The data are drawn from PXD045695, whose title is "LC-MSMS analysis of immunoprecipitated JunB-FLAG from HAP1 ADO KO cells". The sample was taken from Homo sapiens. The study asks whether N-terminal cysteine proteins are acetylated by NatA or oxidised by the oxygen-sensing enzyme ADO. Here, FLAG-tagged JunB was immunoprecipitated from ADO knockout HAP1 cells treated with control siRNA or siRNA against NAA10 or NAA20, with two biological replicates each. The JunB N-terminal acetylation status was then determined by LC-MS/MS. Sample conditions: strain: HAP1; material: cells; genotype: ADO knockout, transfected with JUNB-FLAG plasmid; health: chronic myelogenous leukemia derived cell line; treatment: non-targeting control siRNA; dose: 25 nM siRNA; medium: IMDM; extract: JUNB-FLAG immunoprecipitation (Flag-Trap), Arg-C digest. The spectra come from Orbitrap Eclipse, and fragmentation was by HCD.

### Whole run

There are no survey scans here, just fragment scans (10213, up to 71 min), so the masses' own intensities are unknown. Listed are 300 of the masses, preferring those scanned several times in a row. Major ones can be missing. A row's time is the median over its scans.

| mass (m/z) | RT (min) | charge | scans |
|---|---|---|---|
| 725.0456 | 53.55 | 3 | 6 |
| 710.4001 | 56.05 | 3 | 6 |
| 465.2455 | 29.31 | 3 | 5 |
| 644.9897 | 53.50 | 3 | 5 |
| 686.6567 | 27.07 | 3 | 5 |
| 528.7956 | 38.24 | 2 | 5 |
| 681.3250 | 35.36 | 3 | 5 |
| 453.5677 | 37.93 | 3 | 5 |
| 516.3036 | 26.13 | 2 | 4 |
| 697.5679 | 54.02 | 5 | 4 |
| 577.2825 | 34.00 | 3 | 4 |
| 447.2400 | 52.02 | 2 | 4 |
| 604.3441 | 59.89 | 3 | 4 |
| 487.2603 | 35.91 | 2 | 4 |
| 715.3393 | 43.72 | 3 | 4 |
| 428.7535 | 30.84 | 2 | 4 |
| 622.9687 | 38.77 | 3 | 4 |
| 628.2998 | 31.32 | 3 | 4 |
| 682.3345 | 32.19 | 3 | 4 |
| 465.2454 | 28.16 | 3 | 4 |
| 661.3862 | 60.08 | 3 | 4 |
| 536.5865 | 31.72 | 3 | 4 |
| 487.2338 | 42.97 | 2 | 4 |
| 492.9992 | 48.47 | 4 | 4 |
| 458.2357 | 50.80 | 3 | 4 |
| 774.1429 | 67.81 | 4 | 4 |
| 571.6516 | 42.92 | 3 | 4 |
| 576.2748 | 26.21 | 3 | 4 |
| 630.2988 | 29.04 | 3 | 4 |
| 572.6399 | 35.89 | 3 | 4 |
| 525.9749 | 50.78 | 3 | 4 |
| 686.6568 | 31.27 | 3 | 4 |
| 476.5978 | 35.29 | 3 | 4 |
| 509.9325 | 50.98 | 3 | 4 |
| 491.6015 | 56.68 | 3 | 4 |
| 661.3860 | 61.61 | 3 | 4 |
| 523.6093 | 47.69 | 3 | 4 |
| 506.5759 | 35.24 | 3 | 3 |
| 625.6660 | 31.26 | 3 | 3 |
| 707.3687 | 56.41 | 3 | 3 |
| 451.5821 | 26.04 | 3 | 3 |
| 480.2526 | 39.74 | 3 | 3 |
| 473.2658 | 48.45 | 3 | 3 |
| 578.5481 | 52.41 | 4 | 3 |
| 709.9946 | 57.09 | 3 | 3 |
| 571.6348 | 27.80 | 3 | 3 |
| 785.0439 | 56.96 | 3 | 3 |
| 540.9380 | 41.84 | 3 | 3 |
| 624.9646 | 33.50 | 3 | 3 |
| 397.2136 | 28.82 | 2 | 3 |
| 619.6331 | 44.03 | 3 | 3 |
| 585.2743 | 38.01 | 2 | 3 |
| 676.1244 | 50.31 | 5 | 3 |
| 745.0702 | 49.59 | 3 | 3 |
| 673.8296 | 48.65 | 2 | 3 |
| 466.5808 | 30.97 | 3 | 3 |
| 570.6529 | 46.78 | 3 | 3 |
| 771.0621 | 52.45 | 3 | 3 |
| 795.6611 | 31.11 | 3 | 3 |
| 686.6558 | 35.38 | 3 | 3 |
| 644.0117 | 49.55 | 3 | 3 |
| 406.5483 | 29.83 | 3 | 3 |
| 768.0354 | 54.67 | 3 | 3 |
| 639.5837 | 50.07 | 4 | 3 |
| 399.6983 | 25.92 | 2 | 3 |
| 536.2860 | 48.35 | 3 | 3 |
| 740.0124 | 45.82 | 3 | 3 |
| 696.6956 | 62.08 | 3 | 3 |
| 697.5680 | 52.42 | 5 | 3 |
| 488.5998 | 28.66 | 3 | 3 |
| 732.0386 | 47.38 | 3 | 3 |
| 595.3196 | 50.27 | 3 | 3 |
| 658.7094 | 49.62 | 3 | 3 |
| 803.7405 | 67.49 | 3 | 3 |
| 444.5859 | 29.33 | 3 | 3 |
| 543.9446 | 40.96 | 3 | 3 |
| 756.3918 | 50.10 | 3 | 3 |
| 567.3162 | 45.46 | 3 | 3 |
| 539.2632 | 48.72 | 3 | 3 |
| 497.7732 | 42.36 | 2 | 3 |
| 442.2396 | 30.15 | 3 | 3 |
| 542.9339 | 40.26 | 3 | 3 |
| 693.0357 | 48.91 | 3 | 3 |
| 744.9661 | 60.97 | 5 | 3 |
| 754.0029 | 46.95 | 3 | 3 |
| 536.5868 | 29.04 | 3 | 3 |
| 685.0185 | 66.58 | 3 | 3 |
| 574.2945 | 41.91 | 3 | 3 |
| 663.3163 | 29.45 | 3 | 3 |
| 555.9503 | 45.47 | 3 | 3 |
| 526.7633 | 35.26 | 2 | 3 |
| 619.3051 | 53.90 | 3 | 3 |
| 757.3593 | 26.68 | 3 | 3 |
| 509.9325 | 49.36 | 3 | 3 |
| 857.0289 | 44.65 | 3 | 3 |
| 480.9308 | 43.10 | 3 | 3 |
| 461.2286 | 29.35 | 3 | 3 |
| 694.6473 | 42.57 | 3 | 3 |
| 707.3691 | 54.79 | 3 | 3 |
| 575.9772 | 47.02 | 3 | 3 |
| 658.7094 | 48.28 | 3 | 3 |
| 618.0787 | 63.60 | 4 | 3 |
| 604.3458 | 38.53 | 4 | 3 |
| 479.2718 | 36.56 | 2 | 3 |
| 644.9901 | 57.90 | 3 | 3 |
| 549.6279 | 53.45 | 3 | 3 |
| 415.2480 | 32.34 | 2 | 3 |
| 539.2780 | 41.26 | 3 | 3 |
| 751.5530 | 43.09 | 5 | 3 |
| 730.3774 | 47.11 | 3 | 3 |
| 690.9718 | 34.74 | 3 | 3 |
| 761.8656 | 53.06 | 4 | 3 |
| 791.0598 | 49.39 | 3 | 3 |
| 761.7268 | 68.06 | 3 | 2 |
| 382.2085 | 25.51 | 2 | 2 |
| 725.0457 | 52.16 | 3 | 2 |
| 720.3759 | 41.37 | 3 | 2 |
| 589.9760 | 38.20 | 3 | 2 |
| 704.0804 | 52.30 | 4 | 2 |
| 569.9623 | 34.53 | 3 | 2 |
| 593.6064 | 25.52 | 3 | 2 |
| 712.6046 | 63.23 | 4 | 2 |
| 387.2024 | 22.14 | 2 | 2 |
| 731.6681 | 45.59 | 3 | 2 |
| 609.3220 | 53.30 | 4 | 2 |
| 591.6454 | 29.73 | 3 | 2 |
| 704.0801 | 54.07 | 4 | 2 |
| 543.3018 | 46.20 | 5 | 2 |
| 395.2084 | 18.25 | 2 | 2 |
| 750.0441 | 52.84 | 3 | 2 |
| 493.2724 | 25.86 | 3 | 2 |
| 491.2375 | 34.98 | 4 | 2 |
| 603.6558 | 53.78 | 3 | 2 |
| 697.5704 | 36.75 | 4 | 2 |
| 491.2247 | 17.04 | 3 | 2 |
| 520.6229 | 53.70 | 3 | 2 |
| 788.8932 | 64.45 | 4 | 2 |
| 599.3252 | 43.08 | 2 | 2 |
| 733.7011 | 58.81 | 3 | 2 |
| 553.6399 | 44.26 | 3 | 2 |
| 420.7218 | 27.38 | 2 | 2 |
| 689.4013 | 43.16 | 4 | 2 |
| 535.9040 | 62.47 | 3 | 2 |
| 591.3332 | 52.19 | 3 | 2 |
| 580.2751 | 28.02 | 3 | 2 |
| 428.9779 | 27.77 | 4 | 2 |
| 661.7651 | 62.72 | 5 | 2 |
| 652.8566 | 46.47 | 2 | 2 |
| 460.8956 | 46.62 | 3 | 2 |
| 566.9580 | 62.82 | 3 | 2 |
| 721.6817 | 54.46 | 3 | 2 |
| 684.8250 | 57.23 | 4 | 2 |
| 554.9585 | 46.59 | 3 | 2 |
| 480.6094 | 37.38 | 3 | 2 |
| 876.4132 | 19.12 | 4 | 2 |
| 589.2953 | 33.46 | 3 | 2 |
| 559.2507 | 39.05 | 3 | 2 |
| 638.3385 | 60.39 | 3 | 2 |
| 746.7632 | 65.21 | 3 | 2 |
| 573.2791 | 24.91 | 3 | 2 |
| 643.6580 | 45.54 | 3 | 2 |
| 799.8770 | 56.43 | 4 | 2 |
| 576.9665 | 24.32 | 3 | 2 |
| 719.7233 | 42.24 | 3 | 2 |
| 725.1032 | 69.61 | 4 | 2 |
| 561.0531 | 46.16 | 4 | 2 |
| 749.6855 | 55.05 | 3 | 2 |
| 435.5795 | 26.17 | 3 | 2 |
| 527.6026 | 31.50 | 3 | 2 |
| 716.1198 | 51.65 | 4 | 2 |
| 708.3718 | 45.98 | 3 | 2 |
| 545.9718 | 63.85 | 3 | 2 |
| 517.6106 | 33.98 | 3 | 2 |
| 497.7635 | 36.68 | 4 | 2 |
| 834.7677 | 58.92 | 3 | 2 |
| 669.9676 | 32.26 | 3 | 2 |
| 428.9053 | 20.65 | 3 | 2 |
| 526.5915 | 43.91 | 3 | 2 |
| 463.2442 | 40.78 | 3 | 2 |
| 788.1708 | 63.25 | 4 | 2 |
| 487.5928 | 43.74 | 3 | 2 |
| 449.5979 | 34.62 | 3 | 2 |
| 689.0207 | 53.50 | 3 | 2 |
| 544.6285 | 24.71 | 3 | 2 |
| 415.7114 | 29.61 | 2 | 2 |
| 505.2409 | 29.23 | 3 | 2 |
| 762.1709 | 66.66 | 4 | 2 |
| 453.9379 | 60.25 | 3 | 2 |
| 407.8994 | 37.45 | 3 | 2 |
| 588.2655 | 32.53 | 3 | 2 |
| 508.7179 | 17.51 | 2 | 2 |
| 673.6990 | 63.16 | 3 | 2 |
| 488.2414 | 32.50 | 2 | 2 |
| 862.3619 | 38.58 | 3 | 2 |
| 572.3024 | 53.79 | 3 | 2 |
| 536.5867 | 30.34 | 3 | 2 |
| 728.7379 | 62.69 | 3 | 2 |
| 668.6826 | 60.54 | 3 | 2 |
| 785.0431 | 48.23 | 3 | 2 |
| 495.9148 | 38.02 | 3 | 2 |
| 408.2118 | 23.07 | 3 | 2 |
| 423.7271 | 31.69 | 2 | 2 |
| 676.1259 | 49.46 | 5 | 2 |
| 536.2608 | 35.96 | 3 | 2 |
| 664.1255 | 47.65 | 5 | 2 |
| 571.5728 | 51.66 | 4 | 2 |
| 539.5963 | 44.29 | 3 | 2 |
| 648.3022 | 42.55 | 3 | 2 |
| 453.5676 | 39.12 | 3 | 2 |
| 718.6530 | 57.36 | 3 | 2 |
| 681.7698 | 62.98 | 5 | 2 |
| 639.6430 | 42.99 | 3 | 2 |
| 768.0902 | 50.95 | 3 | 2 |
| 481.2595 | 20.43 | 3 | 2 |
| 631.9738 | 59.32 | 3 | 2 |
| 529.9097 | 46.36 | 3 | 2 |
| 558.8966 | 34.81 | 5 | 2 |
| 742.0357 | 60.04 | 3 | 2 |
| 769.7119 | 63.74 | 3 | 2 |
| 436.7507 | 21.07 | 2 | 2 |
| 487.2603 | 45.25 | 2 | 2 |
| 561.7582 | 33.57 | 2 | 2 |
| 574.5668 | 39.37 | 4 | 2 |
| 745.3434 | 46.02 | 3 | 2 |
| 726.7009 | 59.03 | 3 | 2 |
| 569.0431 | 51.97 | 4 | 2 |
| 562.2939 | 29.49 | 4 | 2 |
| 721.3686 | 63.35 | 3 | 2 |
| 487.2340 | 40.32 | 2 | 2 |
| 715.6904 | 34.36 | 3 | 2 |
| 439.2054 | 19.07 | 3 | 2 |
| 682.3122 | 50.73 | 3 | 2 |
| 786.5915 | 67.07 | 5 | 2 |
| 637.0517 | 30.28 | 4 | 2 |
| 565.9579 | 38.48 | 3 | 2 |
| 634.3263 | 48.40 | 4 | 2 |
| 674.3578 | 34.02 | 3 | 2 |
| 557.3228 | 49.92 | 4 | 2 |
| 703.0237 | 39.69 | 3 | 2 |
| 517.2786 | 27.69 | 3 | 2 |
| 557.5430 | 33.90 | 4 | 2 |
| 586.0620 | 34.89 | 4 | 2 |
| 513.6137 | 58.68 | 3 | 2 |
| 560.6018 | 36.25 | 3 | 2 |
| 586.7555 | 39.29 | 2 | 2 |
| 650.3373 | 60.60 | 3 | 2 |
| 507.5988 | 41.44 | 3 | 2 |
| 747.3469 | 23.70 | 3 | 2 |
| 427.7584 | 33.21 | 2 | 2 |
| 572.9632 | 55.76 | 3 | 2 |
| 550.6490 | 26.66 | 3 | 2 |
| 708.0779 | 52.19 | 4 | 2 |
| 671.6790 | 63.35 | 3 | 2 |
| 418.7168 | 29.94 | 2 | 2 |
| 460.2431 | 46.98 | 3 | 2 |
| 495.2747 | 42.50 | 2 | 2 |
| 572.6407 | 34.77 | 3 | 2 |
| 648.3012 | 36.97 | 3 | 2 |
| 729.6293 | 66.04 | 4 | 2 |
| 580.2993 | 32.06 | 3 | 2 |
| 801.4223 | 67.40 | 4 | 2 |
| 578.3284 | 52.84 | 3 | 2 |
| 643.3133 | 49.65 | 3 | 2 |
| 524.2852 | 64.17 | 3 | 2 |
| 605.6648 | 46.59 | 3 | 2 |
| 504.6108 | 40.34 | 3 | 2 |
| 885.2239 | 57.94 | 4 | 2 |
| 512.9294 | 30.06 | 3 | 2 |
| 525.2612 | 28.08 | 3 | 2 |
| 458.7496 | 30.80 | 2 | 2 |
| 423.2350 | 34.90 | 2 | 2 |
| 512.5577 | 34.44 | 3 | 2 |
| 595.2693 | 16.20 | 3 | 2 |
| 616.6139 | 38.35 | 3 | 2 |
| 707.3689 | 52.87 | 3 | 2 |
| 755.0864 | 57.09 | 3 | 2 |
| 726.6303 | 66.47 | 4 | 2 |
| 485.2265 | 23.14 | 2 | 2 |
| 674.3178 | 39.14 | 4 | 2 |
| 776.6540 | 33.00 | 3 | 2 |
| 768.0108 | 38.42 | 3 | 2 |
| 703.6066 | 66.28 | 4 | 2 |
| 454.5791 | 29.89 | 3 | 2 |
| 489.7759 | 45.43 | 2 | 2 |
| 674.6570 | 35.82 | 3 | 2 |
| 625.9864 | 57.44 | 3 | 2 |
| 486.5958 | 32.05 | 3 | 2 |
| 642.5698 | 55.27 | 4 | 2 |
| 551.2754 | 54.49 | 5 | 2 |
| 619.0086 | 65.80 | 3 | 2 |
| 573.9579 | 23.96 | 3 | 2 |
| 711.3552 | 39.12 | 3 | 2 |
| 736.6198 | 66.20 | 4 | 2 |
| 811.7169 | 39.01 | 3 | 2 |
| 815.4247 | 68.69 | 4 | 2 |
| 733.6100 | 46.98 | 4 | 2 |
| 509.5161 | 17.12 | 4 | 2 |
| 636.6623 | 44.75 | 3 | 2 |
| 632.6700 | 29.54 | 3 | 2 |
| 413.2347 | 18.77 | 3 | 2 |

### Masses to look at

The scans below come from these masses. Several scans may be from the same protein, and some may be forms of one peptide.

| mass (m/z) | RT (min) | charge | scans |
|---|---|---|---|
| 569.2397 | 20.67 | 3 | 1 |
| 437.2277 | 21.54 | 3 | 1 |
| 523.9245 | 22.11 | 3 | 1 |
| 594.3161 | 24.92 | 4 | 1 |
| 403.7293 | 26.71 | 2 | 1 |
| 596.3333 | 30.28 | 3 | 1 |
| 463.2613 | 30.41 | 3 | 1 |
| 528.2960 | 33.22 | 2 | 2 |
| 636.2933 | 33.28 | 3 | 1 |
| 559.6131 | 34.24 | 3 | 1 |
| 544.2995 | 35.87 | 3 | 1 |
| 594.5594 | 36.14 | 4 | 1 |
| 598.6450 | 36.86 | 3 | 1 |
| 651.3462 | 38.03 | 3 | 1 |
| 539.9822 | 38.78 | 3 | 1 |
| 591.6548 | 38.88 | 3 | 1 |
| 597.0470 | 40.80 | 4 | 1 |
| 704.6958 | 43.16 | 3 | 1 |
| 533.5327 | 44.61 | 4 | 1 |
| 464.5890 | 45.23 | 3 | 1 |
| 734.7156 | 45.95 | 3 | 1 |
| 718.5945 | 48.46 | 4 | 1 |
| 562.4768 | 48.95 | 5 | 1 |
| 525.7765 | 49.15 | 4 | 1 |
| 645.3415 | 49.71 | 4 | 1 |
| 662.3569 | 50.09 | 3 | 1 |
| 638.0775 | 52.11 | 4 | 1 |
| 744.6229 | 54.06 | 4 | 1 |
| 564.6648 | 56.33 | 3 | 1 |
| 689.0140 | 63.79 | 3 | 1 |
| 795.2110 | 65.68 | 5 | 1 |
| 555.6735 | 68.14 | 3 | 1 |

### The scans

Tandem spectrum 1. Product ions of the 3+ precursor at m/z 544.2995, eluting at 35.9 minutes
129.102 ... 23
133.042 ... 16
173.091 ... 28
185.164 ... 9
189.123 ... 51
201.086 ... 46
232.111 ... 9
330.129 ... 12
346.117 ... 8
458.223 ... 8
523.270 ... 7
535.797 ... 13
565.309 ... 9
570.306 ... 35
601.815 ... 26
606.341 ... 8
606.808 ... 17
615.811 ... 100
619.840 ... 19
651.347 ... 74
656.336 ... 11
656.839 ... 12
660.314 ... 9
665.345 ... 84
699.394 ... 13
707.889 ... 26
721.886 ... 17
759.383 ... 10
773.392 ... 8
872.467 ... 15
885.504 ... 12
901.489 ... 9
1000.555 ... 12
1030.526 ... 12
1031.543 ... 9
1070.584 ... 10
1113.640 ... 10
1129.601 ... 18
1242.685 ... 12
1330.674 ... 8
Identified fragments:
189.123,y2 +VA
201.086,b2 +AE
330.129,b3 +E
458.223,b4 +K
885.504,b8
1070.584,b11 +GGA
535.797,b11^2
615.811,b12^2 +C[+57.0215]
665.345,b13^2 +V
721.886,b14^2 +L
606.808,b12-18^2
656.336,b13-18^2
173.091,a2
346.117,int GGAC[+57.0215]
133.042,imm C(cam)
656.839,b13-18^2 M+1
Hits:
#1 AEEKIKSVGGAC[+57.0215]VLVA (99%)
Source protein: Large ribosomal subunit protein uL15 (RPL27A, P46776)

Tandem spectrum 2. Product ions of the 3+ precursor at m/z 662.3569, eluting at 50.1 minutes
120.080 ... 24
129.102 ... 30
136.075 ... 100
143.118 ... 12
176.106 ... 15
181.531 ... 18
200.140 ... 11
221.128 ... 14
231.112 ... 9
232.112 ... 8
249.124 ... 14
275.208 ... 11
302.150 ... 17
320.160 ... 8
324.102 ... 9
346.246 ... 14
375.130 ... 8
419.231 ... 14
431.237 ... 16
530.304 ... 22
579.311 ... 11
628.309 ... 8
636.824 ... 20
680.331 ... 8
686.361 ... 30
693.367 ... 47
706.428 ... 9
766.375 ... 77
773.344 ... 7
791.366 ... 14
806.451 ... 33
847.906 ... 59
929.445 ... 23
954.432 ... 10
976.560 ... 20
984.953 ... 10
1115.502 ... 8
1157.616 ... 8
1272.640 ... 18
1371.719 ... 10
Identified fragments:
431.237,y3 +QQR
530.304,y4 +V
693.367,y5 +Y
806.451,y6 +L
976.560,y8 +GL
628.309,b6
136.075,imm Y
Hits:
#1 GQSVQQVGPQGLLYVQQR (90%)
Source protein: Protein N-terminal asparagine amidohydrolase (NTAN1, Q96AB6)

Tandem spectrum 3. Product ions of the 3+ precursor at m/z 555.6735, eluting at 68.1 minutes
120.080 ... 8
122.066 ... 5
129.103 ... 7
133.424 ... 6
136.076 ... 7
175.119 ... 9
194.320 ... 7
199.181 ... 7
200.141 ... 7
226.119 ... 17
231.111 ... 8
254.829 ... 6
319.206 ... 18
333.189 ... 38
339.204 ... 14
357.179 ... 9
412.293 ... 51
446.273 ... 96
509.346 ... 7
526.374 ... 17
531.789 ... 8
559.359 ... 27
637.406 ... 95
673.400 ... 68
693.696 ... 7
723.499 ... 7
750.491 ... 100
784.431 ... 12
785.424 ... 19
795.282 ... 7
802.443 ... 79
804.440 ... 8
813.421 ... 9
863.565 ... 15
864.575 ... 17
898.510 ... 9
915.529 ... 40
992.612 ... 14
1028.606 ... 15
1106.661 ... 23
Identified fragments:
175.119,y1 +R
333.189,y3 +SA
446.273,y4 +L
559.359,y5 +L
673.400,y6 +N
802.443,y7 +E
915.529,y8 +L
1028.606,y9 +I
412.293,b4
509.346,b5 +P
637.406,b6 +Q
319.206,b6^2
750.491,b7 +I
863.565,b8 +L
992.612,b9 +E
1106.661,b10 +N
784.431,y7-18
785.424,y7-17
898.510,y8-17
226.119,int PQ
339.204,int LPQ
357.179,int LEN
Hits:
#1 KGLLPQILENLLSAR (99%)
Source protein: DNA polymerase delta catalytic subunit (POLD1, P28340)

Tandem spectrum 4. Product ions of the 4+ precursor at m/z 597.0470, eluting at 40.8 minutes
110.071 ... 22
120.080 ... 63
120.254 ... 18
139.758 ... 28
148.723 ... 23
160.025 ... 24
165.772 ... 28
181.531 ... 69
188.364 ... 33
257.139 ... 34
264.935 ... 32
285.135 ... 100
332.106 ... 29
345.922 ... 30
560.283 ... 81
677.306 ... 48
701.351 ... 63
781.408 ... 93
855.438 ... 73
Identified fragments:
781.408,y14^2
560.283,y20^4
285.135,b2 +FH
677.306,b6
257.139,a2
110.071,imm H
120.080,imm F
Hits:
#1 FHYGTAFGGSKVKDVC[+57.0215]EDLVR (60%)
Source protein: DNA-directed RNA polymerase III subunit RPC2 (POLR3B, Q9NW08), if the peptide is right

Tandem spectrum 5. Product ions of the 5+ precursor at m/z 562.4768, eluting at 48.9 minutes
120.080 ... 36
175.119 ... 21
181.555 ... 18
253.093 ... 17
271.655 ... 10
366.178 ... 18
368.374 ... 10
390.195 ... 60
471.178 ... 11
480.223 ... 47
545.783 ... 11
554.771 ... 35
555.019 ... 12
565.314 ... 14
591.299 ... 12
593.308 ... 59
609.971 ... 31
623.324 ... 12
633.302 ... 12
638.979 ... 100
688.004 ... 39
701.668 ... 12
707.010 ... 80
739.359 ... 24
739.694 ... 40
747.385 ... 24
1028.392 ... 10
Identified fragments:
175.119,y1 +R
390.195,y6^2
609.971,y16^3
688.004,y18^3 +FS
707.010,y19^3 +G
739.359,y20^3 +P
253.093,b2 +DH
366.178,b3 +I
480.223,b4 +N
593.308,b5 +L
747.385,b7 +PG
565.314,a5
120.080,imm F
739.694,y20^3 M+1
Hits:
#1 DHINLPGFSGQNPLRGPNDERFGDR (90%)
Source protein: Purine nucleoside phosphorylase (PNP, P00491)

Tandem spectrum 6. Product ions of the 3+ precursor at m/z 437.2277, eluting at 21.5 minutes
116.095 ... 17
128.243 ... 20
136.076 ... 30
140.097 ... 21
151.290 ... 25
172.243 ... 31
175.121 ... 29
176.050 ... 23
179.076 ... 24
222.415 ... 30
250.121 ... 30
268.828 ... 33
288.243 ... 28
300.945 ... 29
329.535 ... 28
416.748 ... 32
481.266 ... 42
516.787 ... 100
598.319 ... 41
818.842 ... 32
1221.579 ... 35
Identified fragments:
175.121,y1 +R
416.748,y6^2
481.266,y7^2 +E
516.787,y8^2 +A
598.319,y9^2 +Y
250.121,a2
136.076,imm Y
Hits:
#1 NYAEMREKLR (99%)
Source protein: Protein FAM193A (FAM193A, P78312)

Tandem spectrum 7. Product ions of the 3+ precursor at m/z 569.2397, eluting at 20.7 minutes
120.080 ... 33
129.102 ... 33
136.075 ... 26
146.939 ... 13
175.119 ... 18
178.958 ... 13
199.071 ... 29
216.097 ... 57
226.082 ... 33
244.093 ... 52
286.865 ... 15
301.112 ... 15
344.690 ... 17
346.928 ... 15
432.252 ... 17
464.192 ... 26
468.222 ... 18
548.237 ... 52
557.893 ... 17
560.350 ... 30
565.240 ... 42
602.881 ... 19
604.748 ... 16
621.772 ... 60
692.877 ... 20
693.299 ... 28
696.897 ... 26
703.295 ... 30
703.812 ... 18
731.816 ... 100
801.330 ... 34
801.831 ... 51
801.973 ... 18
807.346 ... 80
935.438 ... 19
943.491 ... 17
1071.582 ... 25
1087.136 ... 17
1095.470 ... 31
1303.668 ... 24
Identified fragments:
175.119,y1 +R
464.192,y3 +C[+57.0215]E
565.240,y4 +T
693.299,y5 +Q
807.346,y6 +N
935.438,y7 +K
468.222,y7^2
1095.470,y8 +C[+57.0215]
548.237,y8^2
731.816,y11^2 +GYF
244.093,b2 +NE
301.112,b3 +G
226.082,b2-18
216.097,a2
120.080,imm F
136.075,imm Y
Hits:
#1 NEGYFC[+57.0215]KNQTC[+57.0215]ER (99%)
Source protein: A-kinase anchor protein 11 (AKAP11, Q9UKA4)

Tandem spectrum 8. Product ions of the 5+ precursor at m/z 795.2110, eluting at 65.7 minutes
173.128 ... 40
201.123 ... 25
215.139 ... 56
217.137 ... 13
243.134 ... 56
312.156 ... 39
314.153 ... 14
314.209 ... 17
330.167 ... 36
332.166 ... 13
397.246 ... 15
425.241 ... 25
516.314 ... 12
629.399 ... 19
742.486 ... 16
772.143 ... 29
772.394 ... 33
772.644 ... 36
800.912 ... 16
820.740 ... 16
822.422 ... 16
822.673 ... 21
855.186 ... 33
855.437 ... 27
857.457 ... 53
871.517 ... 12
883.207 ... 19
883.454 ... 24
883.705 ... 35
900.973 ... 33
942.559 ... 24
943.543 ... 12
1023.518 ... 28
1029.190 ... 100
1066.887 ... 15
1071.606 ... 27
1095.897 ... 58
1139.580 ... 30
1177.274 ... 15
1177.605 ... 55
Identified fragments:
516.314,y4
629.399,y5 +L
742.486,y6 +I
871.517,y7 +E
942.559,y8 +A
1071.606,y9 +E
857.457,y15^2
900.973,y16^2 +S
1029.190,y26^3
1066.887,y27^3 +L
1095.897,y28^3 +S
1139.580,y29^3 +M
1177.274,y30^3 +L
243.134,b2 +IE
330.167,b3 +S
312.156,b3-18
425.241,b4-18
215.139,a2
173.128,int SI-28
201.123,int SI
314.153,int LMS-18
314.209,int SIL
332.166,int LMS
1177.605,y30^3 M+1
Hits:
#1 IESILMSLPLTARWEYMHSPSENSKEAEILEVLR (90%)
Source protein: Oxygen-dependent coproporphyrinogen-III oxidase, mitochondrial (CPOX, P36551)

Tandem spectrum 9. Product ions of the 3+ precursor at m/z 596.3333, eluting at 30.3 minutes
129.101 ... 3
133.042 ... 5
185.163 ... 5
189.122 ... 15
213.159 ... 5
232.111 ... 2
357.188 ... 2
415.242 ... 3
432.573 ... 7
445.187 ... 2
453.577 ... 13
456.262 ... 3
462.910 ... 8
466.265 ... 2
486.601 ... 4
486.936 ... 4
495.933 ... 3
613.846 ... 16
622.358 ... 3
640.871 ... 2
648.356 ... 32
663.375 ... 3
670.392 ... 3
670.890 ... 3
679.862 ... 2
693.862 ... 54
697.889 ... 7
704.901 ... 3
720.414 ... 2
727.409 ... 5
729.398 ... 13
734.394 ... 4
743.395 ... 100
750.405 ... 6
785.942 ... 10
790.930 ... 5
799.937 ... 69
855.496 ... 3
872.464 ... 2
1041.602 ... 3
Relative to scan 1, the neutral mass is about 156.10 Da heavier. Recurring here: scan 1's y2. Moved by the same mass, divided by the ion's charge: scan 1's b2 to 357.188 (b3 here), b8 to 1041.602 (b9 here), b11^2 to 613.846 (b12^2 here), b12^2 to 693.862 (b13^2 here), b13^2 to 743.395 (b14^2 here).
Identified fragments:
189.122,y2 +VA
357.188,b3 +RAE
727.409,b6 +EKI
855.496,b7 +K
1041.602,b9 +SV
613.846,b12^2 +GGA
693.862,b13^2 +C[+57.0215]
743.395,b14^2 +V
799.937,b15^2 +L
734.394,b14-18^2
790.930,b15-18^2
185.163,int VL-28
213.159,int VL
133.042,imm C(cam)
Hits:
#1 RAEEKIKSVGGAC[+57.0215]VLVA (99%)
Source protein: Large ribosomal subunit protein uL15 (RPL27A, P46776)

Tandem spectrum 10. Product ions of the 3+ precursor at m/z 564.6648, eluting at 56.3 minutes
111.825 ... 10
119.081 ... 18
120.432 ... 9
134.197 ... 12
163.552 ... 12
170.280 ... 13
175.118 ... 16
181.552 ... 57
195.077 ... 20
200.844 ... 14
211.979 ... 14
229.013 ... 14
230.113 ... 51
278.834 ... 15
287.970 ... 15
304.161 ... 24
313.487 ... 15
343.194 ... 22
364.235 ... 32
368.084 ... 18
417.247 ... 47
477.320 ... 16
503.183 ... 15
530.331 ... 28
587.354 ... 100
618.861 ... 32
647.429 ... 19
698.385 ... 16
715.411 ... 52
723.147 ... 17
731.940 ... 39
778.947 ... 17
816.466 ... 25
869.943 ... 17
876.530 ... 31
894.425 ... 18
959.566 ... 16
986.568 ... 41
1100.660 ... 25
Identified fragments:
175.118,y1 +R
304.161,y2 +E
417.247,y3 +I
530.331,y4 +L
587.354,y5 +G
715.411,y6 +Q
816.466,y7 +T
986.568,y9 +GL
618.861,y11^2 +HL
731.940,y13^2 +LL
230.113,b2 +TQ
343.194,b3 +L
876.530,b8
698.385,y6-17
959.566,b9-18
364.235,int LLH
477.320,int LLHL
Hits:
#1 TQLLHLGLTQGLIER (99%)
Source protein: Kelch domain-containing protein 10 (KLHDC10, Q6PID8)

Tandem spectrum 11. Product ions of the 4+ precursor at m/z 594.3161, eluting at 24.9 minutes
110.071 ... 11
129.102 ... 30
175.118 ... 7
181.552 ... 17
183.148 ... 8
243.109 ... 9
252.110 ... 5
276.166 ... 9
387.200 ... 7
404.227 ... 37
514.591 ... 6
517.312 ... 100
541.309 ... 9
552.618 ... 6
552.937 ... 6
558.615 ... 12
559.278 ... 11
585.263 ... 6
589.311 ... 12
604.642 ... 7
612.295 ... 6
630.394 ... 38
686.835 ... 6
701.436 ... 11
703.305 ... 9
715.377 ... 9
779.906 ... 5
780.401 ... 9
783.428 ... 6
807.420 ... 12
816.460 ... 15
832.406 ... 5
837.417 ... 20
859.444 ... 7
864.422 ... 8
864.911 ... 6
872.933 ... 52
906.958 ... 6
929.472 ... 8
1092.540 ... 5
Identified fragments:
175.118,y1 +R
276.166,y2 +T
404.227,y3 +Q
517.312,y4 +L
630.394,y5 +I
701.436,y6 +A
816.460,y7 +D
715.377,b14^2
779.906,b15^2 +E
837.417,b16^2 +D
558.615,b16^3
872.933,b17^2 +A
929.472,b18^2 +I
387.200,y3-17
864.422,b17-17^2
780.401,b15^2 M+1
Hits:
#1 KIVEAC[+57.0215]KAKTDAGGEDAILQTR (90%)
Source protein: Ubiquitin-like-conjugating enzyme ATG3 (ATG3, Q9NT62)

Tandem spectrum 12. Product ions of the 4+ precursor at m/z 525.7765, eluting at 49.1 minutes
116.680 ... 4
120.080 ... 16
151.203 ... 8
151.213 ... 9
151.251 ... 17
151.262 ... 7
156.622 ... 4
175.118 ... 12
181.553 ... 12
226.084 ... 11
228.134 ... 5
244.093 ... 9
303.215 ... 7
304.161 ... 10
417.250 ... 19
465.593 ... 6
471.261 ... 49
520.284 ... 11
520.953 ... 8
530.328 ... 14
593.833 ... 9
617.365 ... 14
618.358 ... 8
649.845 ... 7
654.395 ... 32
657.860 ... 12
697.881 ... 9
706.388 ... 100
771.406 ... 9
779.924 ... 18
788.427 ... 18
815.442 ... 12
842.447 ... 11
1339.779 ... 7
Identified fragments:
175.118,y1 +R
303.215,y2 +K
788.427,y6
593.833,y9^2 +EIR
657.860,y10^2 +Q
706.388,y11^2 +P
471.261,y11^3
779.924,y12^2 +F
520.284,y12^3
815.442,y13^2 +A
244.093,b2 +EN
771.406,y6-17
697.881,y11-17^2
226.084,b2-18
228.134,int NI
120.080,imm F
Hits:
#1 ENINAFPQEIRQDLEKR (99%)
Source protein: Cysteine-rich DPF motif domain-containing protein 1 (CDPF1, Q6NVV7)
Likely also present: IRGVIDMGNSLIER, 3+, precursor 524.96. Ions: y2 304.161, y3 417.250, y4 530.328, y5 617.365, b6 654.395

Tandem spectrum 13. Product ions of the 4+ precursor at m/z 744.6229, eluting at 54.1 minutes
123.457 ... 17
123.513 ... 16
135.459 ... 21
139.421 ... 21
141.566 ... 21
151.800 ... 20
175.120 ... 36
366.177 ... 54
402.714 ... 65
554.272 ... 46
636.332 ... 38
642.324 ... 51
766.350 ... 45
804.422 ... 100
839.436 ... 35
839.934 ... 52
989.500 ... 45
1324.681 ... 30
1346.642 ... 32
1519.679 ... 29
Identified fragments:
175.120,y1 +R
636.332,y6
804.422,y8 +PA
402.714,y8^2
366.177,b3 +DHL
642.324,b5 +YL
Hits:
#1 DHLYLPLEPSYRESSLSPSPASSISSR (60%)
Source protein: Nuclear factor of activated T-cells, cytoplasmic 3 (NFATC3, Q12968), if the peptide is right

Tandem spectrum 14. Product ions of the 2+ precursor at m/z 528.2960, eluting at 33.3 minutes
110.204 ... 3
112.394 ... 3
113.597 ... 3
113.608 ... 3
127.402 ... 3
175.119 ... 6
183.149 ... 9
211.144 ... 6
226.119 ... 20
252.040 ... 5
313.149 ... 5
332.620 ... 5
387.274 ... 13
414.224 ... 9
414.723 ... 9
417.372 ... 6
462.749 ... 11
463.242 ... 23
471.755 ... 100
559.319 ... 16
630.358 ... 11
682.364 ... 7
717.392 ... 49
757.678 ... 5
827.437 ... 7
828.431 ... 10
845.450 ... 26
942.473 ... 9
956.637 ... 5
Identified fragments:
175.119,y1 +R
387.274,y3 +LV
559.319,y5 +GD
630.358,y6 +A
717.392,y7 +S
845.450,y8 +Q
471.755,y9^2 +P
211.144,b2 +LP
827.437,y8-18
414.224,y8-18^2
462.749,y9-18^2
463.242,y9-17^2
183.149,a2
226.119,int PQ
313.149,int PQS
Hits:
#1 LPQSAGDLVR (99%)
Source protein: Protein N-terminal asparagine amidohydrolase (NTAN1, Q96AB6)

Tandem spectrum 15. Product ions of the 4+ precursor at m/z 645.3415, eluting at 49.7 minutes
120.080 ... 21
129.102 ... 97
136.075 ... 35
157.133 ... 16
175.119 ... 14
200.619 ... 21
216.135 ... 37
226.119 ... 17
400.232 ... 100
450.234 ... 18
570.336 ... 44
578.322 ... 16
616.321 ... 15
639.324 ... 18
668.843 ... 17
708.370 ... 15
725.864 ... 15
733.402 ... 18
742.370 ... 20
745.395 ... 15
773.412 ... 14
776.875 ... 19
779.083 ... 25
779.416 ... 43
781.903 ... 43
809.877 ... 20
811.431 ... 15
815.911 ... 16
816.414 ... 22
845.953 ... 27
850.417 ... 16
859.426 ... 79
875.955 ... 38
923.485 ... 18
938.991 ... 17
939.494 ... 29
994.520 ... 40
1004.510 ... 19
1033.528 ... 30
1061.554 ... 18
Identified fragments:
175.119,y1 +R
400.232,y3 +PQ
200.619,y3^2
570.336,y5 +GI
733.402,y6 +Y
781.903,y13^2
845.953,y14^2 +K
938.991,y15^2 +W
1004.510,y16^2 +M
745.395,y18^3 +II
779.083,y19^3 +T
923.485,b15^2
1033.528,b17^2 +YG
226.119,b2-18
216.135,a2
136.075,imm Y
779.416,y19^3 M+1
939.494,y15^2 M+1
Hits:
#1 DKTIIMWKLTRDETNYGIPQR (98%)
Source protein: Small ribosomal subunit protein RACK1 (RACK1, P63244)

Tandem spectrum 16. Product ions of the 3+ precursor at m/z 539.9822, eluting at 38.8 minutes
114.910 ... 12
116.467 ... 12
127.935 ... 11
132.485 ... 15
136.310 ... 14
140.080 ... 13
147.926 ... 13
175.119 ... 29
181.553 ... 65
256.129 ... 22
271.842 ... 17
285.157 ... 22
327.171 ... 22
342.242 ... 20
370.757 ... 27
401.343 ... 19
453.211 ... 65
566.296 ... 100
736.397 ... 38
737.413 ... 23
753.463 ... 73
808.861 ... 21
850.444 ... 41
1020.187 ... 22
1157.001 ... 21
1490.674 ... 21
Identified fragments:
175.119,y1 +R
453.211,y3 +YD
566.296,y4 +I
736.397,y6 +GL
850.444,y7 +N
285.157,int NGL
Hits:
#1 KLKELGVNGLIYDR (90%)
Source protein: Glycerophosphocholine phosphodiesterase GPCPD1 (GPCPD1, Q9NPB8)

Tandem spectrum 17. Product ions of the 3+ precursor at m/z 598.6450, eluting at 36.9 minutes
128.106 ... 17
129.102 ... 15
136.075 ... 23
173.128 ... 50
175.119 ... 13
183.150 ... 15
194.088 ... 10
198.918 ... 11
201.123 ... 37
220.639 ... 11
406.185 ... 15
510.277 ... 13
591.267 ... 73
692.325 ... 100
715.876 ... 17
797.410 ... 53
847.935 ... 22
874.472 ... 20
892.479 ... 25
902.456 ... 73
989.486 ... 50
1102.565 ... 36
Identified fragments:
175.119,y1 +R
406.185,y3 +AC[+57.0215]
591.267,y5 +GQ
692.325,y6 +T
902.456,y8 +PL
989.486,y9 +S
1102.565,y10 +L
715.876,y13^2 +AEK
797.410,y14^2 +Y
847.935,y15^2 +T
201.123,b2 +VT
892.479,b8
874.472,b8-18
173.128,a2
136.075,imm Y
Hits:
#1 VTYAEKLSPLTGQAC[+57.0215]R (99%)
Source protein: A-kinase anchor protein 11 (AKAP11, Q9UKA4)

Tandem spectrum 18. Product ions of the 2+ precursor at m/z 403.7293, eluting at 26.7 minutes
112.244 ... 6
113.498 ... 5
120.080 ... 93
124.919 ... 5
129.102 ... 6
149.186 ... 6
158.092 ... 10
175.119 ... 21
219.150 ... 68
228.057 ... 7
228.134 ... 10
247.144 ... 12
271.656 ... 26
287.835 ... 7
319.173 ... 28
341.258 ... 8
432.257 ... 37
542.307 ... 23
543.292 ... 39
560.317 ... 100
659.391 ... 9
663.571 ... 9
Identified fragments:
175.119,y1 +R
319.173,y3 +SG
432.257,y4 +L
560.317,y5 +Q
659.391,y6 +V
247.144,b2 +FV
158.092,y1-17
542.307,y5-18
543.292,y5-17
271.656,y5-18^2
219.150,a2
228.134,int VQ
120.080,imm F
Hits:
#1 FVQLSGR (99%)
Source protein: Kelch domain-containing protein 10 (KLHDC10, Q6PID8)

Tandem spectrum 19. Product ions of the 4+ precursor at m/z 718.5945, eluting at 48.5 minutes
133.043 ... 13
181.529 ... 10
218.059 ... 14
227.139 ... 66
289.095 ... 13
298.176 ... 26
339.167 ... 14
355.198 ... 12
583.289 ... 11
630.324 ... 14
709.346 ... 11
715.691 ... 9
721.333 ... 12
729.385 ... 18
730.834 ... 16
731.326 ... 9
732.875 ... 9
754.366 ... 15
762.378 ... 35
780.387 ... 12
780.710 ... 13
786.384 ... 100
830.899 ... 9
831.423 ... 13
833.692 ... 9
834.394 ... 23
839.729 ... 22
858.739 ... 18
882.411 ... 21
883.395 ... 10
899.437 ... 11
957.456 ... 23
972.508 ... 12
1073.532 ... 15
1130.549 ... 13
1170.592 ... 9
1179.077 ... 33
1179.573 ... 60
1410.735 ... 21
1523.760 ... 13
Identified fragments:
630.324,y5
729.385,y6 +V
972.508,y8 +DK
1523.760,y12
762.378,y12^2
830.899,y13^2 +H
899.437,y14^2 +H
715.691,y17^3 +SFL
1130.549,y18^2 +D
1179.077,y19^2 +P
786.384,y19^3
839.729,y20^3 +C[+57.0215]
858.739,y21^3 +G
882.411,y22^3 +A
227.139,b2 +[+42.0106]-AL
298.176,b3 +A
355.198,b4 +G
218.059,int GC[+57.0215]
289.095,int AGC[+57.0215]
133.043,imm C(cam)
1179.573,y19^2 M+1
Hits:
#1 [+42.0106]-ALAGC[+57.0215]PDSFLHHPYYQDKVEQTPR (99%)
Source protein: Growth factor receptor-bound protein 10 (GRB10, Q13322)

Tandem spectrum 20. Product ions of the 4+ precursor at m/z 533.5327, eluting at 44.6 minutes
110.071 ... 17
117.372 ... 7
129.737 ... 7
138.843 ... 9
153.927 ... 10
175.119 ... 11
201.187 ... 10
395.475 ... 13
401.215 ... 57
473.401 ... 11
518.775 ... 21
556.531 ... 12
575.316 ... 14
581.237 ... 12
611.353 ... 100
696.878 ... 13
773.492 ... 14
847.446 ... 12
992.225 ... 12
Identified fragments:
175.119,y1 +R
401.215,y3 +PE
611.353,y5 +PI
518.775,b10^2
575.316,b11^2 +L
110.071,imm H
Hits:
#1 HNAAMKALQALQNEPIPER (90%)
Source protein: Double-stranded RNA-binding protein Staufen homolog 2 (STAU2, Q9NUL3)

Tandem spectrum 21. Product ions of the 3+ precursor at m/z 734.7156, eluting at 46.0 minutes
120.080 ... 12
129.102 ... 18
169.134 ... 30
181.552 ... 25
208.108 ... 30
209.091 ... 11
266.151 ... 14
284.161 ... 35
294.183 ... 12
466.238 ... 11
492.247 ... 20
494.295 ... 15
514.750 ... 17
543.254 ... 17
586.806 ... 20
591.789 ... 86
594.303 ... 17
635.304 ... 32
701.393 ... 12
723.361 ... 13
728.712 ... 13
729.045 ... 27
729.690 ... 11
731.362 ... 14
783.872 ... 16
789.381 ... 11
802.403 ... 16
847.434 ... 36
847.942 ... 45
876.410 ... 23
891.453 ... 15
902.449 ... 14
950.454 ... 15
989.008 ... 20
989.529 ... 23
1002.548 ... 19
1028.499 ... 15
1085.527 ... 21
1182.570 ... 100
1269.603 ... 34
Identified fragments:
466.238,y4
594.303,y5 +Q
731.362,y6 +H
802.403,y7 +A
1028.499,y9 +PE
514.750,y9^2
1085.527,y10 +G
543.254,y10^2
1182.570,y11 +P
591.789,y11^2
1269.603,y12 +S
635.304,y12^2
847.434,y16^2
989.008,y19^2 +PVS
208.108,b2-18
209.091,b2-17
492.247,b5-17
701.393,b7-18
1002.548,b10-18
728.712,p-18^3
729.045,p-17^3
266.151,int PVS-18
284.161,int PVS
294.183,int PPV
120.080,imm F
847.942,y16^2 M+1
Hits:
#1 QPPVSPLTLSPGPEAHQGFSR (99%)
Source protein: CREB-regulated transcription coactivator 3 (CRTC3, Q6UUV7)

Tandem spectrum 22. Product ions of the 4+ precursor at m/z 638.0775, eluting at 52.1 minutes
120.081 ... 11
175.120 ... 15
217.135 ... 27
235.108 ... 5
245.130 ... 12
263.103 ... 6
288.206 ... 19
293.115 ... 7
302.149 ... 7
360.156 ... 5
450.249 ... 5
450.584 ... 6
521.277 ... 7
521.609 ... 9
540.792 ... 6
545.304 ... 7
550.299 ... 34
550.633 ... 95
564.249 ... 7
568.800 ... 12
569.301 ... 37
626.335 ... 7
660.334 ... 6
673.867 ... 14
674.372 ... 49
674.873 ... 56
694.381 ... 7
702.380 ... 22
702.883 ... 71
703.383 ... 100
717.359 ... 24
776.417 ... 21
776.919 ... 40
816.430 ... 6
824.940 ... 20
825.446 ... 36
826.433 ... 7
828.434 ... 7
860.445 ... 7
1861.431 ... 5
Identified fragments:
175.120,y1 +R
288.206,y2 +I
545.304,y5 +AAD
660.334,y6 +D
717.359,y7 +G
293.115,b2 +YE
860.445,b14^2
120.081,imm F
Hits:
#1 YEIKMTKMYKGFQALGDAADIR (90%)
Source protein: Metalloproteinase inhibitor 1 (TIMP1, P01033)

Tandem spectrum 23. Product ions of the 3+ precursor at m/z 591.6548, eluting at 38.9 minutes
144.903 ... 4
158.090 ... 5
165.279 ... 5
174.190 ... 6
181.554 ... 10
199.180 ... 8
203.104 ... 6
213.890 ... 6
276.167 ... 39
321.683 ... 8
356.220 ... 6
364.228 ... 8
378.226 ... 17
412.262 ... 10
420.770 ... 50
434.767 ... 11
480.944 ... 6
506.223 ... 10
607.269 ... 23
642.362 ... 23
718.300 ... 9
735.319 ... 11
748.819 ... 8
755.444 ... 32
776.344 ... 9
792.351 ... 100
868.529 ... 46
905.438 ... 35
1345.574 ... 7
Identified fragments:
276.167,y2 +TR
506.223,y4 +DD
607.269,y5 +T
792.351,y7 +GQ
905.438,y8 +L
642.362,b5
321.683,b5^2
755.444,b6 +L
378.226,b6^2
868.529,b7 +L
434.767,b7^2
718.300,y6-17
Hits:
#1 RKEIDLLLGQTDDTR (99%)
Source protein: U5 small nuclear ribonucleoprotein 200 kDa helicase (SNRNP200, O75643)

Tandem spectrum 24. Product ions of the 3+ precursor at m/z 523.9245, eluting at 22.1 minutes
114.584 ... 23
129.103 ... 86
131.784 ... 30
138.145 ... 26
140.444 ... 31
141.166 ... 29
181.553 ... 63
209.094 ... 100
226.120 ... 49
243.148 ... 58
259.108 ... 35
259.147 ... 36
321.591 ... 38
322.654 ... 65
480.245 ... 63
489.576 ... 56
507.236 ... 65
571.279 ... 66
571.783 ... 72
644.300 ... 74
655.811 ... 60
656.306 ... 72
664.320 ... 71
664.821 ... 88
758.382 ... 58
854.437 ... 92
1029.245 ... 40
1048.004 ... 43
Identified fragments:
507.236,y4
644.300,y5 +H
322.654,y5^2
854.437,y7 +PL
571.279,y10^2 +GET
664.320,y11^2 +W
243.148,b2 +NK
655.811,y11-17^2
226.120,b2-17
571.783,y10^2 M+1
664.821,y11^2 M+1
Hits:
#1 NKWGETPLHTAC[+57.0215]R (90%)
Source protein: Rabankyrin-5 (ANKFY1, Q9P2R3)

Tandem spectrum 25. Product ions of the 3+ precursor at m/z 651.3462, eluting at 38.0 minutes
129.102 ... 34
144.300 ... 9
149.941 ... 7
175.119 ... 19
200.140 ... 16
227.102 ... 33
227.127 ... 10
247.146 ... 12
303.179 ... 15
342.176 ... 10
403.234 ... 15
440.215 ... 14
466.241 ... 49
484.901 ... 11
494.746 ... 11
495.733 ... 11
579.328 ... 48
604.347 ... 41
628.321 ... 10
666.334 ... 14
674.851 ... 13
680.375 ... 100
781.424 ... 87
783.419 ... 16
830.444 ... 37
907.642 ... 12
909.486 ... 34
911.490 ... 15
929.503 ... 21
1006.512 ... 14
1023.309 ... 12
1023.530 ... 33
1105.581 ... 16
Identified fragments:
175.119,y1 +R
303.179,y2 +Q
466.241,y3 +Y
579.328,y4 +L
680.375,y5 +T
781.424,y6 +T
909.486,y7 +Q
1023.530,y8 +N
674.851,y11^2 +PEV
200.140,b2 +AK
604.347,b6
830.444,b8 +PE
929.503,b9 +V
1105.581,y9-17
666.334,y11-17^2
628.321,b12-17^2
227.102,int PE
247.146,int FV
440.215,int PEVN
Hits:
#1 AKFVGTPEVNQTTLYQR (99%)
Source protein: Metalloproteinase inhibitor 1 (TIMP1, P01033)

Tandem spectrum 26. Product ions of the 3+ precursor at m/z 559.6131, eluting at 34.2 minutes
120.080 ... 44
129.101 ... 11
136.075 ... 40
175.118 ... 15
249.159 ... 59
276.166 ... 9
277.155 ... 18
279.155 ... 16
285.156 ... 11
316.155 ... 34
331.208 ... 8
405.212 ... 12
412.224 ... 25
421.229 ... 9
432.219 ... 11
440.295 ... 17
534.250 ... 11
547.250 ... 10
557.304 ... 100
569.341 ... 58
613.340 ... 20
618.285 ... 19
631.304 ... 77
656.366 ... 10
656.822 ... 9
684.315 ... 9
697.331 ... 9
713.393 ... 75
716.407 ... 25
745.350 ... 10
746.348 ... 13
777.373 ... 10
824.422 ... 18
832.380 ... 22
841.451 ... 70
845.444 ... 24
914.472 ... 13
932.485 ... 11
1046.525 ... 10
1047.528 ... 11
Identified fragments:
175.118,y1 +R
276.166,y2 +T
405.212,y3 +E
534.250,y4 +E
631.304,y5 +P
316.155,y5^2
745.350,y6 +N
832.380,y7 +S
440.295,b4
569.341,b5 +E
716.407,b6 +F
845.444,b7 +E
932.485,b8 +S
1046.525,b9 +N
914.472,b8-18
120.080,imm F
1047.528,b9 M+1
Hits:
#1 RALVEFESNPEETR (99%)
Source protein: Coiled-coil domain-containing protein 86 (CCDC86, Q9H6F5)
Likely also present: YLQGVPEGVR, 2+, precursor 559.30. Ions: b2 277.155, y3 331.208, y5 557.304, y7 713.393, y8 841.451

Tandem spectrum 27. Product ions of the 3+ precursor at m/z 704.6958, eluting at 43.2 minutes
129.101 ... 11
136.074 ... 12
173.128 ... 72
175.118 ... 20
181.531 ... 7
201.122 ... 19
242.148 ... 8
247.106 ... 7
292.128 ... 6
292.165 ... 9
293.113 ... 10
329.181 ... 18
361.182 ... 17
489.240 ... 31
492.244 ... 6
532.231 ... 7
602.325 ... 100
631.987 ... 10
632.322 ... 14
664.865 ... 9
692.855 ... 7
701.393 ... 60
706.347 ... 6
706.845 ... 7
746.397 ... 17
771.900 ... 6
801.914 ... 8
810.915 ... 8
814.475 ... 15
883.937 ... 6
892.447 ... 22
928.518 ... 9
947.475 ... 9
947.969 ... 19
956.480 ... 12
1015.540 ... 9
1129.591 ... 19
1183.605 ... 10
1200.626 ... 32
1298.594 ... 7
Identified fragments:
175.118,y1 +R
361.182,y3 +AD
489.240,y4 +Q
602.325,y5 +L
701.393,y6 +V
814.475,y7 +L
928.518,y8 +N
1015.540,y9 +S
1129.591,y10 +N
1200.626,y11 +A
664.865,y12^2 +K
746.397,y13^2 +Y
810.915,y14^2 +E
892.447,y15^2 +Y
956.480,y16^2 +Q
201.122,b2 +SL
329.181,b3 +Q
492.244,b4 +Y
1298.594,b11
706.347,b12^2 +L
1183.605,y11-17
801.914,y14-18^2
883.937,y15-17^2
947.475,y16-18^2
947.969,y16-17^2
173.128,a2
242.148,int LQ
292.128,int QY
292.165,int YK
293.113,int YE
136.074,imm Y
706.845,b12^2 M+1
Hits:
#1 SLQYEYKANSNLVLQADR (99%)
Source protein: U5 small nuclear ribonucleoprotein 200 kDa helicase (SNRNP200, O75643)

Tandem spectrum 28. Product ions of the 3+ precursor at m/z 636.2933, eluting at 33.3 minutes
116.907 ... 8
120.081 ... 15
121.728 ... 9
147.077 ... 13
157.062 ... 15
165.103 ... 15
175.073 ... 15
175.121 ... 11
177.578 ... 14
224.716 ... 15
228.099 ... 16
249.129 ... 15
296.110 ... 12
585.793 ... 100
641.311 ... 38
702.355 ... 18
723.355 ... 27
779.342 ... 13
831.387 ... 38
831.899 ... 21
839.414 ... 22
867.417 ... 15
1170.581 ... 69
Identified fragments:
175.121,y1 +R
702.355,y6
839.414,y7 +H
1170.581,y10 +PSF
585.793,y10^2
723.355,y12^2 +FQ
831.387,y14^2 +SE
175.073,b2 +SS
641.311,y11-17^2
779.342,y13-17^2
157.062,b2-18
228.099,b3-18
147.077,a2
120.081,imm F
Hits:
#1 SSASEFQPSFHQADNVR (90%)
Source protein: CREB-regulated transcription coactivator 3 (CRTC3, Q6UUV7)

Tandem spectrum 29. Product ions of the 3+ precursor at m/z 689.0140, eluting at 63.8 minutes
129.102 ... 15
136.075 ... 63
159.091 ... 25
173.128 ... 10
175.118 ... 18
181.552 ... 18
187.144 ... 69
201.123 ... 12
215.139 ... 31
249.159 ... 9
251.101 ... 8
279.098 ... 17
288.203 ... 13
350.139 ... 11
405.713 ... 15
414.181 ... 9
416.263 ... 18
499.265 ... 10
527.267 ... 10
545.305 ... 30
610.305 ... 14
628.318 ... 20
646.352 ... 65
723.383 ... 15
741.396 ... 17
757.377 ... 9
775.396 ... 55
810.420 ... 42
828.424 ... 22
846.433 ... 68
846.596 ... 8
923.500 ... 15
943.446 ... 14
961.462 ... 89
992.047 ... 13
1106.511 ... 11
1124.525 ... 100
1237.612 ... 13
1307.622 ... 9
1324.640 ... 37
Identified fragments:
175.118,y1 +R
288.203,y2 +L
416.263,y3 +Q
545.305,y4 +E
646.352,y5 +T
775.396,y6 +E
846.433,y7 +A
961.462,y8 +D
1124.525,y9 +Y
1237.612,y10 +I
1324.640,y11 +S
215.139,b2 +TL
628.318,b7
741.396,b8 +I
828.424,b9 +S
757.377,y6-18
943.446,y8-18
1106.511,y9-18
1307.622,y11-17
610.305,b7-18
723.383,b8-18
810.420,b9-18
923.500,b10-18
187.144,a2
173.128,int IS-28
201.123,int IS
251.101,int YD-28
279.098,int YD
136.075,imm Y
Hits:
#1 TLAGGPMISIYDAETEQLR (99%)
Source protein: Protein N-terminal asparagine amidohydrolase (NTAN1, Q96AB6)

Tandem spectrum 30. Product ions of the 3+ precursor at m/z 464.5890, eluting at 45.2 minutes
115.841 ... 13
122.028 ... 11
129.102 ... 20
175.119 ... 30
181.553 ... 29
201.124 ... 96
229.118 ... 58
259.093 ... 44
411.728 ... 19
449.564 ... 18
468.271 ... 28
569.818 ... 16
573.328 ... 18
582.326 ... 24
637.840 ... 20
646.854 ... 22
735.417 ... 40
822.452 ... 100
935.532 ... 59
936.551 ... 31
Identified fragments:
175.119,y1 +R
735.417,y6
822.452,y7 +S
411.728,y7^2
935.532,y8 +L
468.271,y8^2
582.326,y10^2 +EV
646.854,y11^2 +E
229.118,b2 +VE
573.328,y10-18^2
637.840,y11-18^2
201.124,a2
259.093,int EE
Hits:
#1 VEEVLSGKLFDR (99%)
Source protein: Fatty acyl-CoA reductase 1 (FAR1, Q8WVX9)

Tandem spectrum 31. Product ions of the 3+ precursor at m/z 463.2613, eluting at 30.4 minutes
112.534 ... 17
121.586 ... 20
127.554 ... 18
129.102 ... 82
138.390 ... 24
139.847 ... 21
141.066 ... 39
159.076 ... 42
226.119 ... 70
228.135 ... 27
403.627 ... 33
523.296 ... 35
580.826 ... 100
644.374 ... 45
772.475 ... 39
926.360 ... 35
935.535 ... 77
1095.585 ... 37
Identified fragments:
644.374,y5
772.475,y6 +K
935.535,y7 +Y
580.826,y9^2 +PQ
228.135,b2 +VQ
523.296,y8-18^2
226.119,int QP
Hits:
#1 VQPQYKLLNER (90%)
Source protein: Double-stranded RNA-binding protein Staufen homolog 2 (STAU2, Q9NUL3)

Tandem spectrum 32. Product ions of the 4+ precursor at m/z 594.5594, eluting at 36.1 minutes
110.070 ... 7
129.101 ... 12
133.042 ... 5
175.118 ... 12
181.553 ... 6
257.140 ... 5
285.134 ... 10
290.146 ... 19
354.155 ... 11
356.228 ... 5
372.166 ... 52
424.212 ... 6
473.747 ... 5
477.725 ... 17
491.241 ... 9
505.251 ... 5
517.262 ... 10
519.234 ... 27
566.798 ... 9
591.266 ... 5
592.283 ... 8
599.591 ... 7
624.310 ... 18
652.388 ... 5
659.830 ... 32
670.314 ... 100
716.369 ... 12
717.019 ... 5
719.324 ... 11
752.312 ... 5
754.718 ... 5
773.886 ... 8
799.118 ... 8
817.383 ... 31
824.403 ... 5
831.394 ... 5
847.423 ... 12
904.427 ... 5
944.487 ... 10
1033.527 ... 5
Identified fragments:
175.118,y1 +R
591.266,y4 +C[+57.0215]QQ
719.324,y5 +Q
847.423,y6 +K
424.212,y6^2
473.747,y7^2 +V
1033.527,y8 +S
517.262,y8^2
566.798,y9^2 +V
624.310,y10^2 +D
659.830,y11^2 +A
716.369,y12^2 +I
773.886,y13^2 +D
824.403,y14^2 +T
904.427,y15^2 +C[+57.0215]
754.718,y19^3
356.228,b3 +INK
944.487,b8
133.042,imm C(cam)
Hits:
#1 INKLVC[+57.0215]TDIADVSVKQC[+57.0215]QQR (99%)
Source protein: mRNA cap guanine-N(7) methyltransferase (RNMT, O43148)
Likely also present: SFHFPAPDDR, 2+, precursor 594.78. Ions: y2 290.146, b3 372.166, b4 519.234, y6 670.314, y7 817.383

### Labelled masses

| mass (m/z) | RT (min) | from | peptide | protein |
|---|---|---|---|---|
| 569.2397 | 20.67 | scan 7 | NEGYFC[+57.0215]KNQTC[+57.0215]ER | AKAP11 |
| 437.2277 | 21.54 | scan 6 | NYAEMREKLR | FAM193A |
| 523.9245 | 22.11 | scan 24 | NKWGETPLHTAC[+57.0215]R | ANKFY1 |
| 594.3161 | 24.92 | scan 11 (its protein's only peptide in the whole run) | KIVEAC[+57.0215]KAKTDAGGEDAILQTR | ATG3 (rests on one peptide) |
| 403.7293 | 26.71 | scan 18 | FVQLSGR | KLHDC10 |
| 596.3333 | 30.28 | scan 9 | RAEEKIKSVGGAC[+57.0215]VLVA | RPL27A |
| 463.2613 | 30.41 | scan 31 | VQPQYKLLNER | STAU2 |
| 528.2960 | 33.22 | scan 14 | LPQSAGDLVR | NTAN1 |
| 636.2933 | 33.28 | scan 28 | SSASEFQPSFHQADNVR | CRTC3 |
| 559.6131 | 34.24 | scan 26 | RALVEFESNPEETR | CCDC86 |
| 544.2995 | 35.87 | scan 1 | AEEKIKSVGGAC[+57.0215]VLVA | RPL27A |
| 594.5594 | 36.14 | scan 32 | INKLVC[+57.0215]TDIADVSVKQC[+57.0215]QQR | RNMT |
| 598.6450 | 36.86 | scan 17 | VTYAEKLSPLTGQAC[+57.0215]R | AKAP11 |
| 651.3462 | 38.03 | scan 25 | AKFVGTPEVNQTTLYQR | TIMP1 |
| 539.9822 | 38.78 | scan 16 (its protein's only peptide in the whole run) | KLKELGVNGLIYDR | GPCPD1 (rests on one peptide) |
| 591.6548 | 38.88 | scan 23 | RKEIDLLLGQTDDTR | SNRNP200 |
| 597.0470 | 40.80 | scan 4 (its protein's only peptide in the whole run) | FHYGTAFGGSKVKDVC[+57.0215]EDLVR (uncertain) | POLR3B, if the peptide is right (rests on one peptide) |
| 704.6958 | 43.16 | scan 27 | SLQYEYKANSNLVLQADR | SNRNP200 |
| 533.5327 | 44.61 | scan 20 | HNAAMKALQALQNEPIPER | STAU2 |
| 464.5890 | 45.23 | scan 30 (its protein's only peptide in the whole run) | VEEVLSGKLFDR | FAR1 (rests on one peptide) |
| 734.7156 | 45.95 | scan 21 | QPPVSPLTLSPGPEAHQGFSR | CRTC3 |
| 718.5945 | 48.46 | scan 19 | [+42.0106]-ALAGC[+57.0215]PDSFLHHPYYQDKVEQTPR | GRB10 |
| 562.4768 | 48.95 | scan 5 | DHINLPGFSGQNPLRGPNDERFGDR | PNP |
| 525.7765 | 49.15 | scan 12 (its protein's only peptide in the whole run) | ENINAFPQEIRQDLEKR | CDPF1 (rests on one peptide) |
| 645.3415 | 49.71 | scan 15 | DKTIIMWKLTRDETNYGIPQR | RACK1 |
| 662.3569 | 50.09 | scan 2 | GQSVQQVGPQGLLYVQQR | NTAN1 |
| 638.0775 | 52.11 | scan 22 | YEIKMTKMYKGFQALGDAADIR | TIMP1 |
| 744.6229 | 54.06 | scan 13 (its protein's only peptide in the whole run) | DHLYLPLEPSYRESSLSPSPASSISSR (uncertain) | NFATC3, if the peptide is right (rests on one peptide) |
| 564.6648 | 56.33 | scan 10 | TQLLHLGLTQGLIER | KLHDC10 |
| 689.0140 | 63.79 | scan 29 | TLAGGPMISIYDAETEQLR | NTAN1 |
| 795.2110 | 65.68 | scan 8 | IESILMSLPLTARWEYMHSPSENSKEAEILEVLR | CPOX |
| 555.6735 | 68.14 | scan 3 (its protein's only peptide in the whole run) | KGLLPQILENLLSAR | POLD1 (rests on one peptide) |

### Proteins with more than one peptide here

- Scans 1 and 9: 2 peptides of Large ribosomal subunit protein uL15 (RPL27A, P46776). These scans cover residues 132-148 of its 148 residues.
- Scans 2, 14 and 29: 3 peptides of Protein N-terminal asparagine amidohydrolase (NTAN1, Q96AB6). These scans cover residues 12-21, 35-52 and 208-226 of its 310 residues.
- Scans 7 and 17: 2 peptides of A-kinase anchor protein 11 (AKAP11, Q9UKA4). These scans cover residues 1430-1442 and 1573-1588 of its 1901 residues.
- Scans 10 and 18: 2 peptides of Kelch domain-containing protein 10 (KLHDC10, Q6PID8). These scans cover residues 45-51 and 426-440 of its 442 residues.
- Scans 20 and 31: 2 peptides of Double-stranded RNA-binding protein Staufen homolog 2 (STAU2, Q9NUL3). These scans cover residues 22-32 and 169-187 of its 570 residues.
- Scans 21 and 28: 2 peptides of CREB-regulated transcription coactivator 3 (CRTC3, Q6UUV7). These scans cover residues 71-87 and 387-407 of its 619 residues.
- Scans 22 and 25: 2 peptides of Metalloproteinase inhibitor 1 (TIMP1, P01033). These scans cover residues 44-82 of its 207 residues.
- Scans 23 and 27: 2 peptides of U5 small nuclear ribonucleoprotein 200 kDa helicase (SNRNP200, O75643). These scans cover residues 8-25 and 154-168 of its 2136 residues.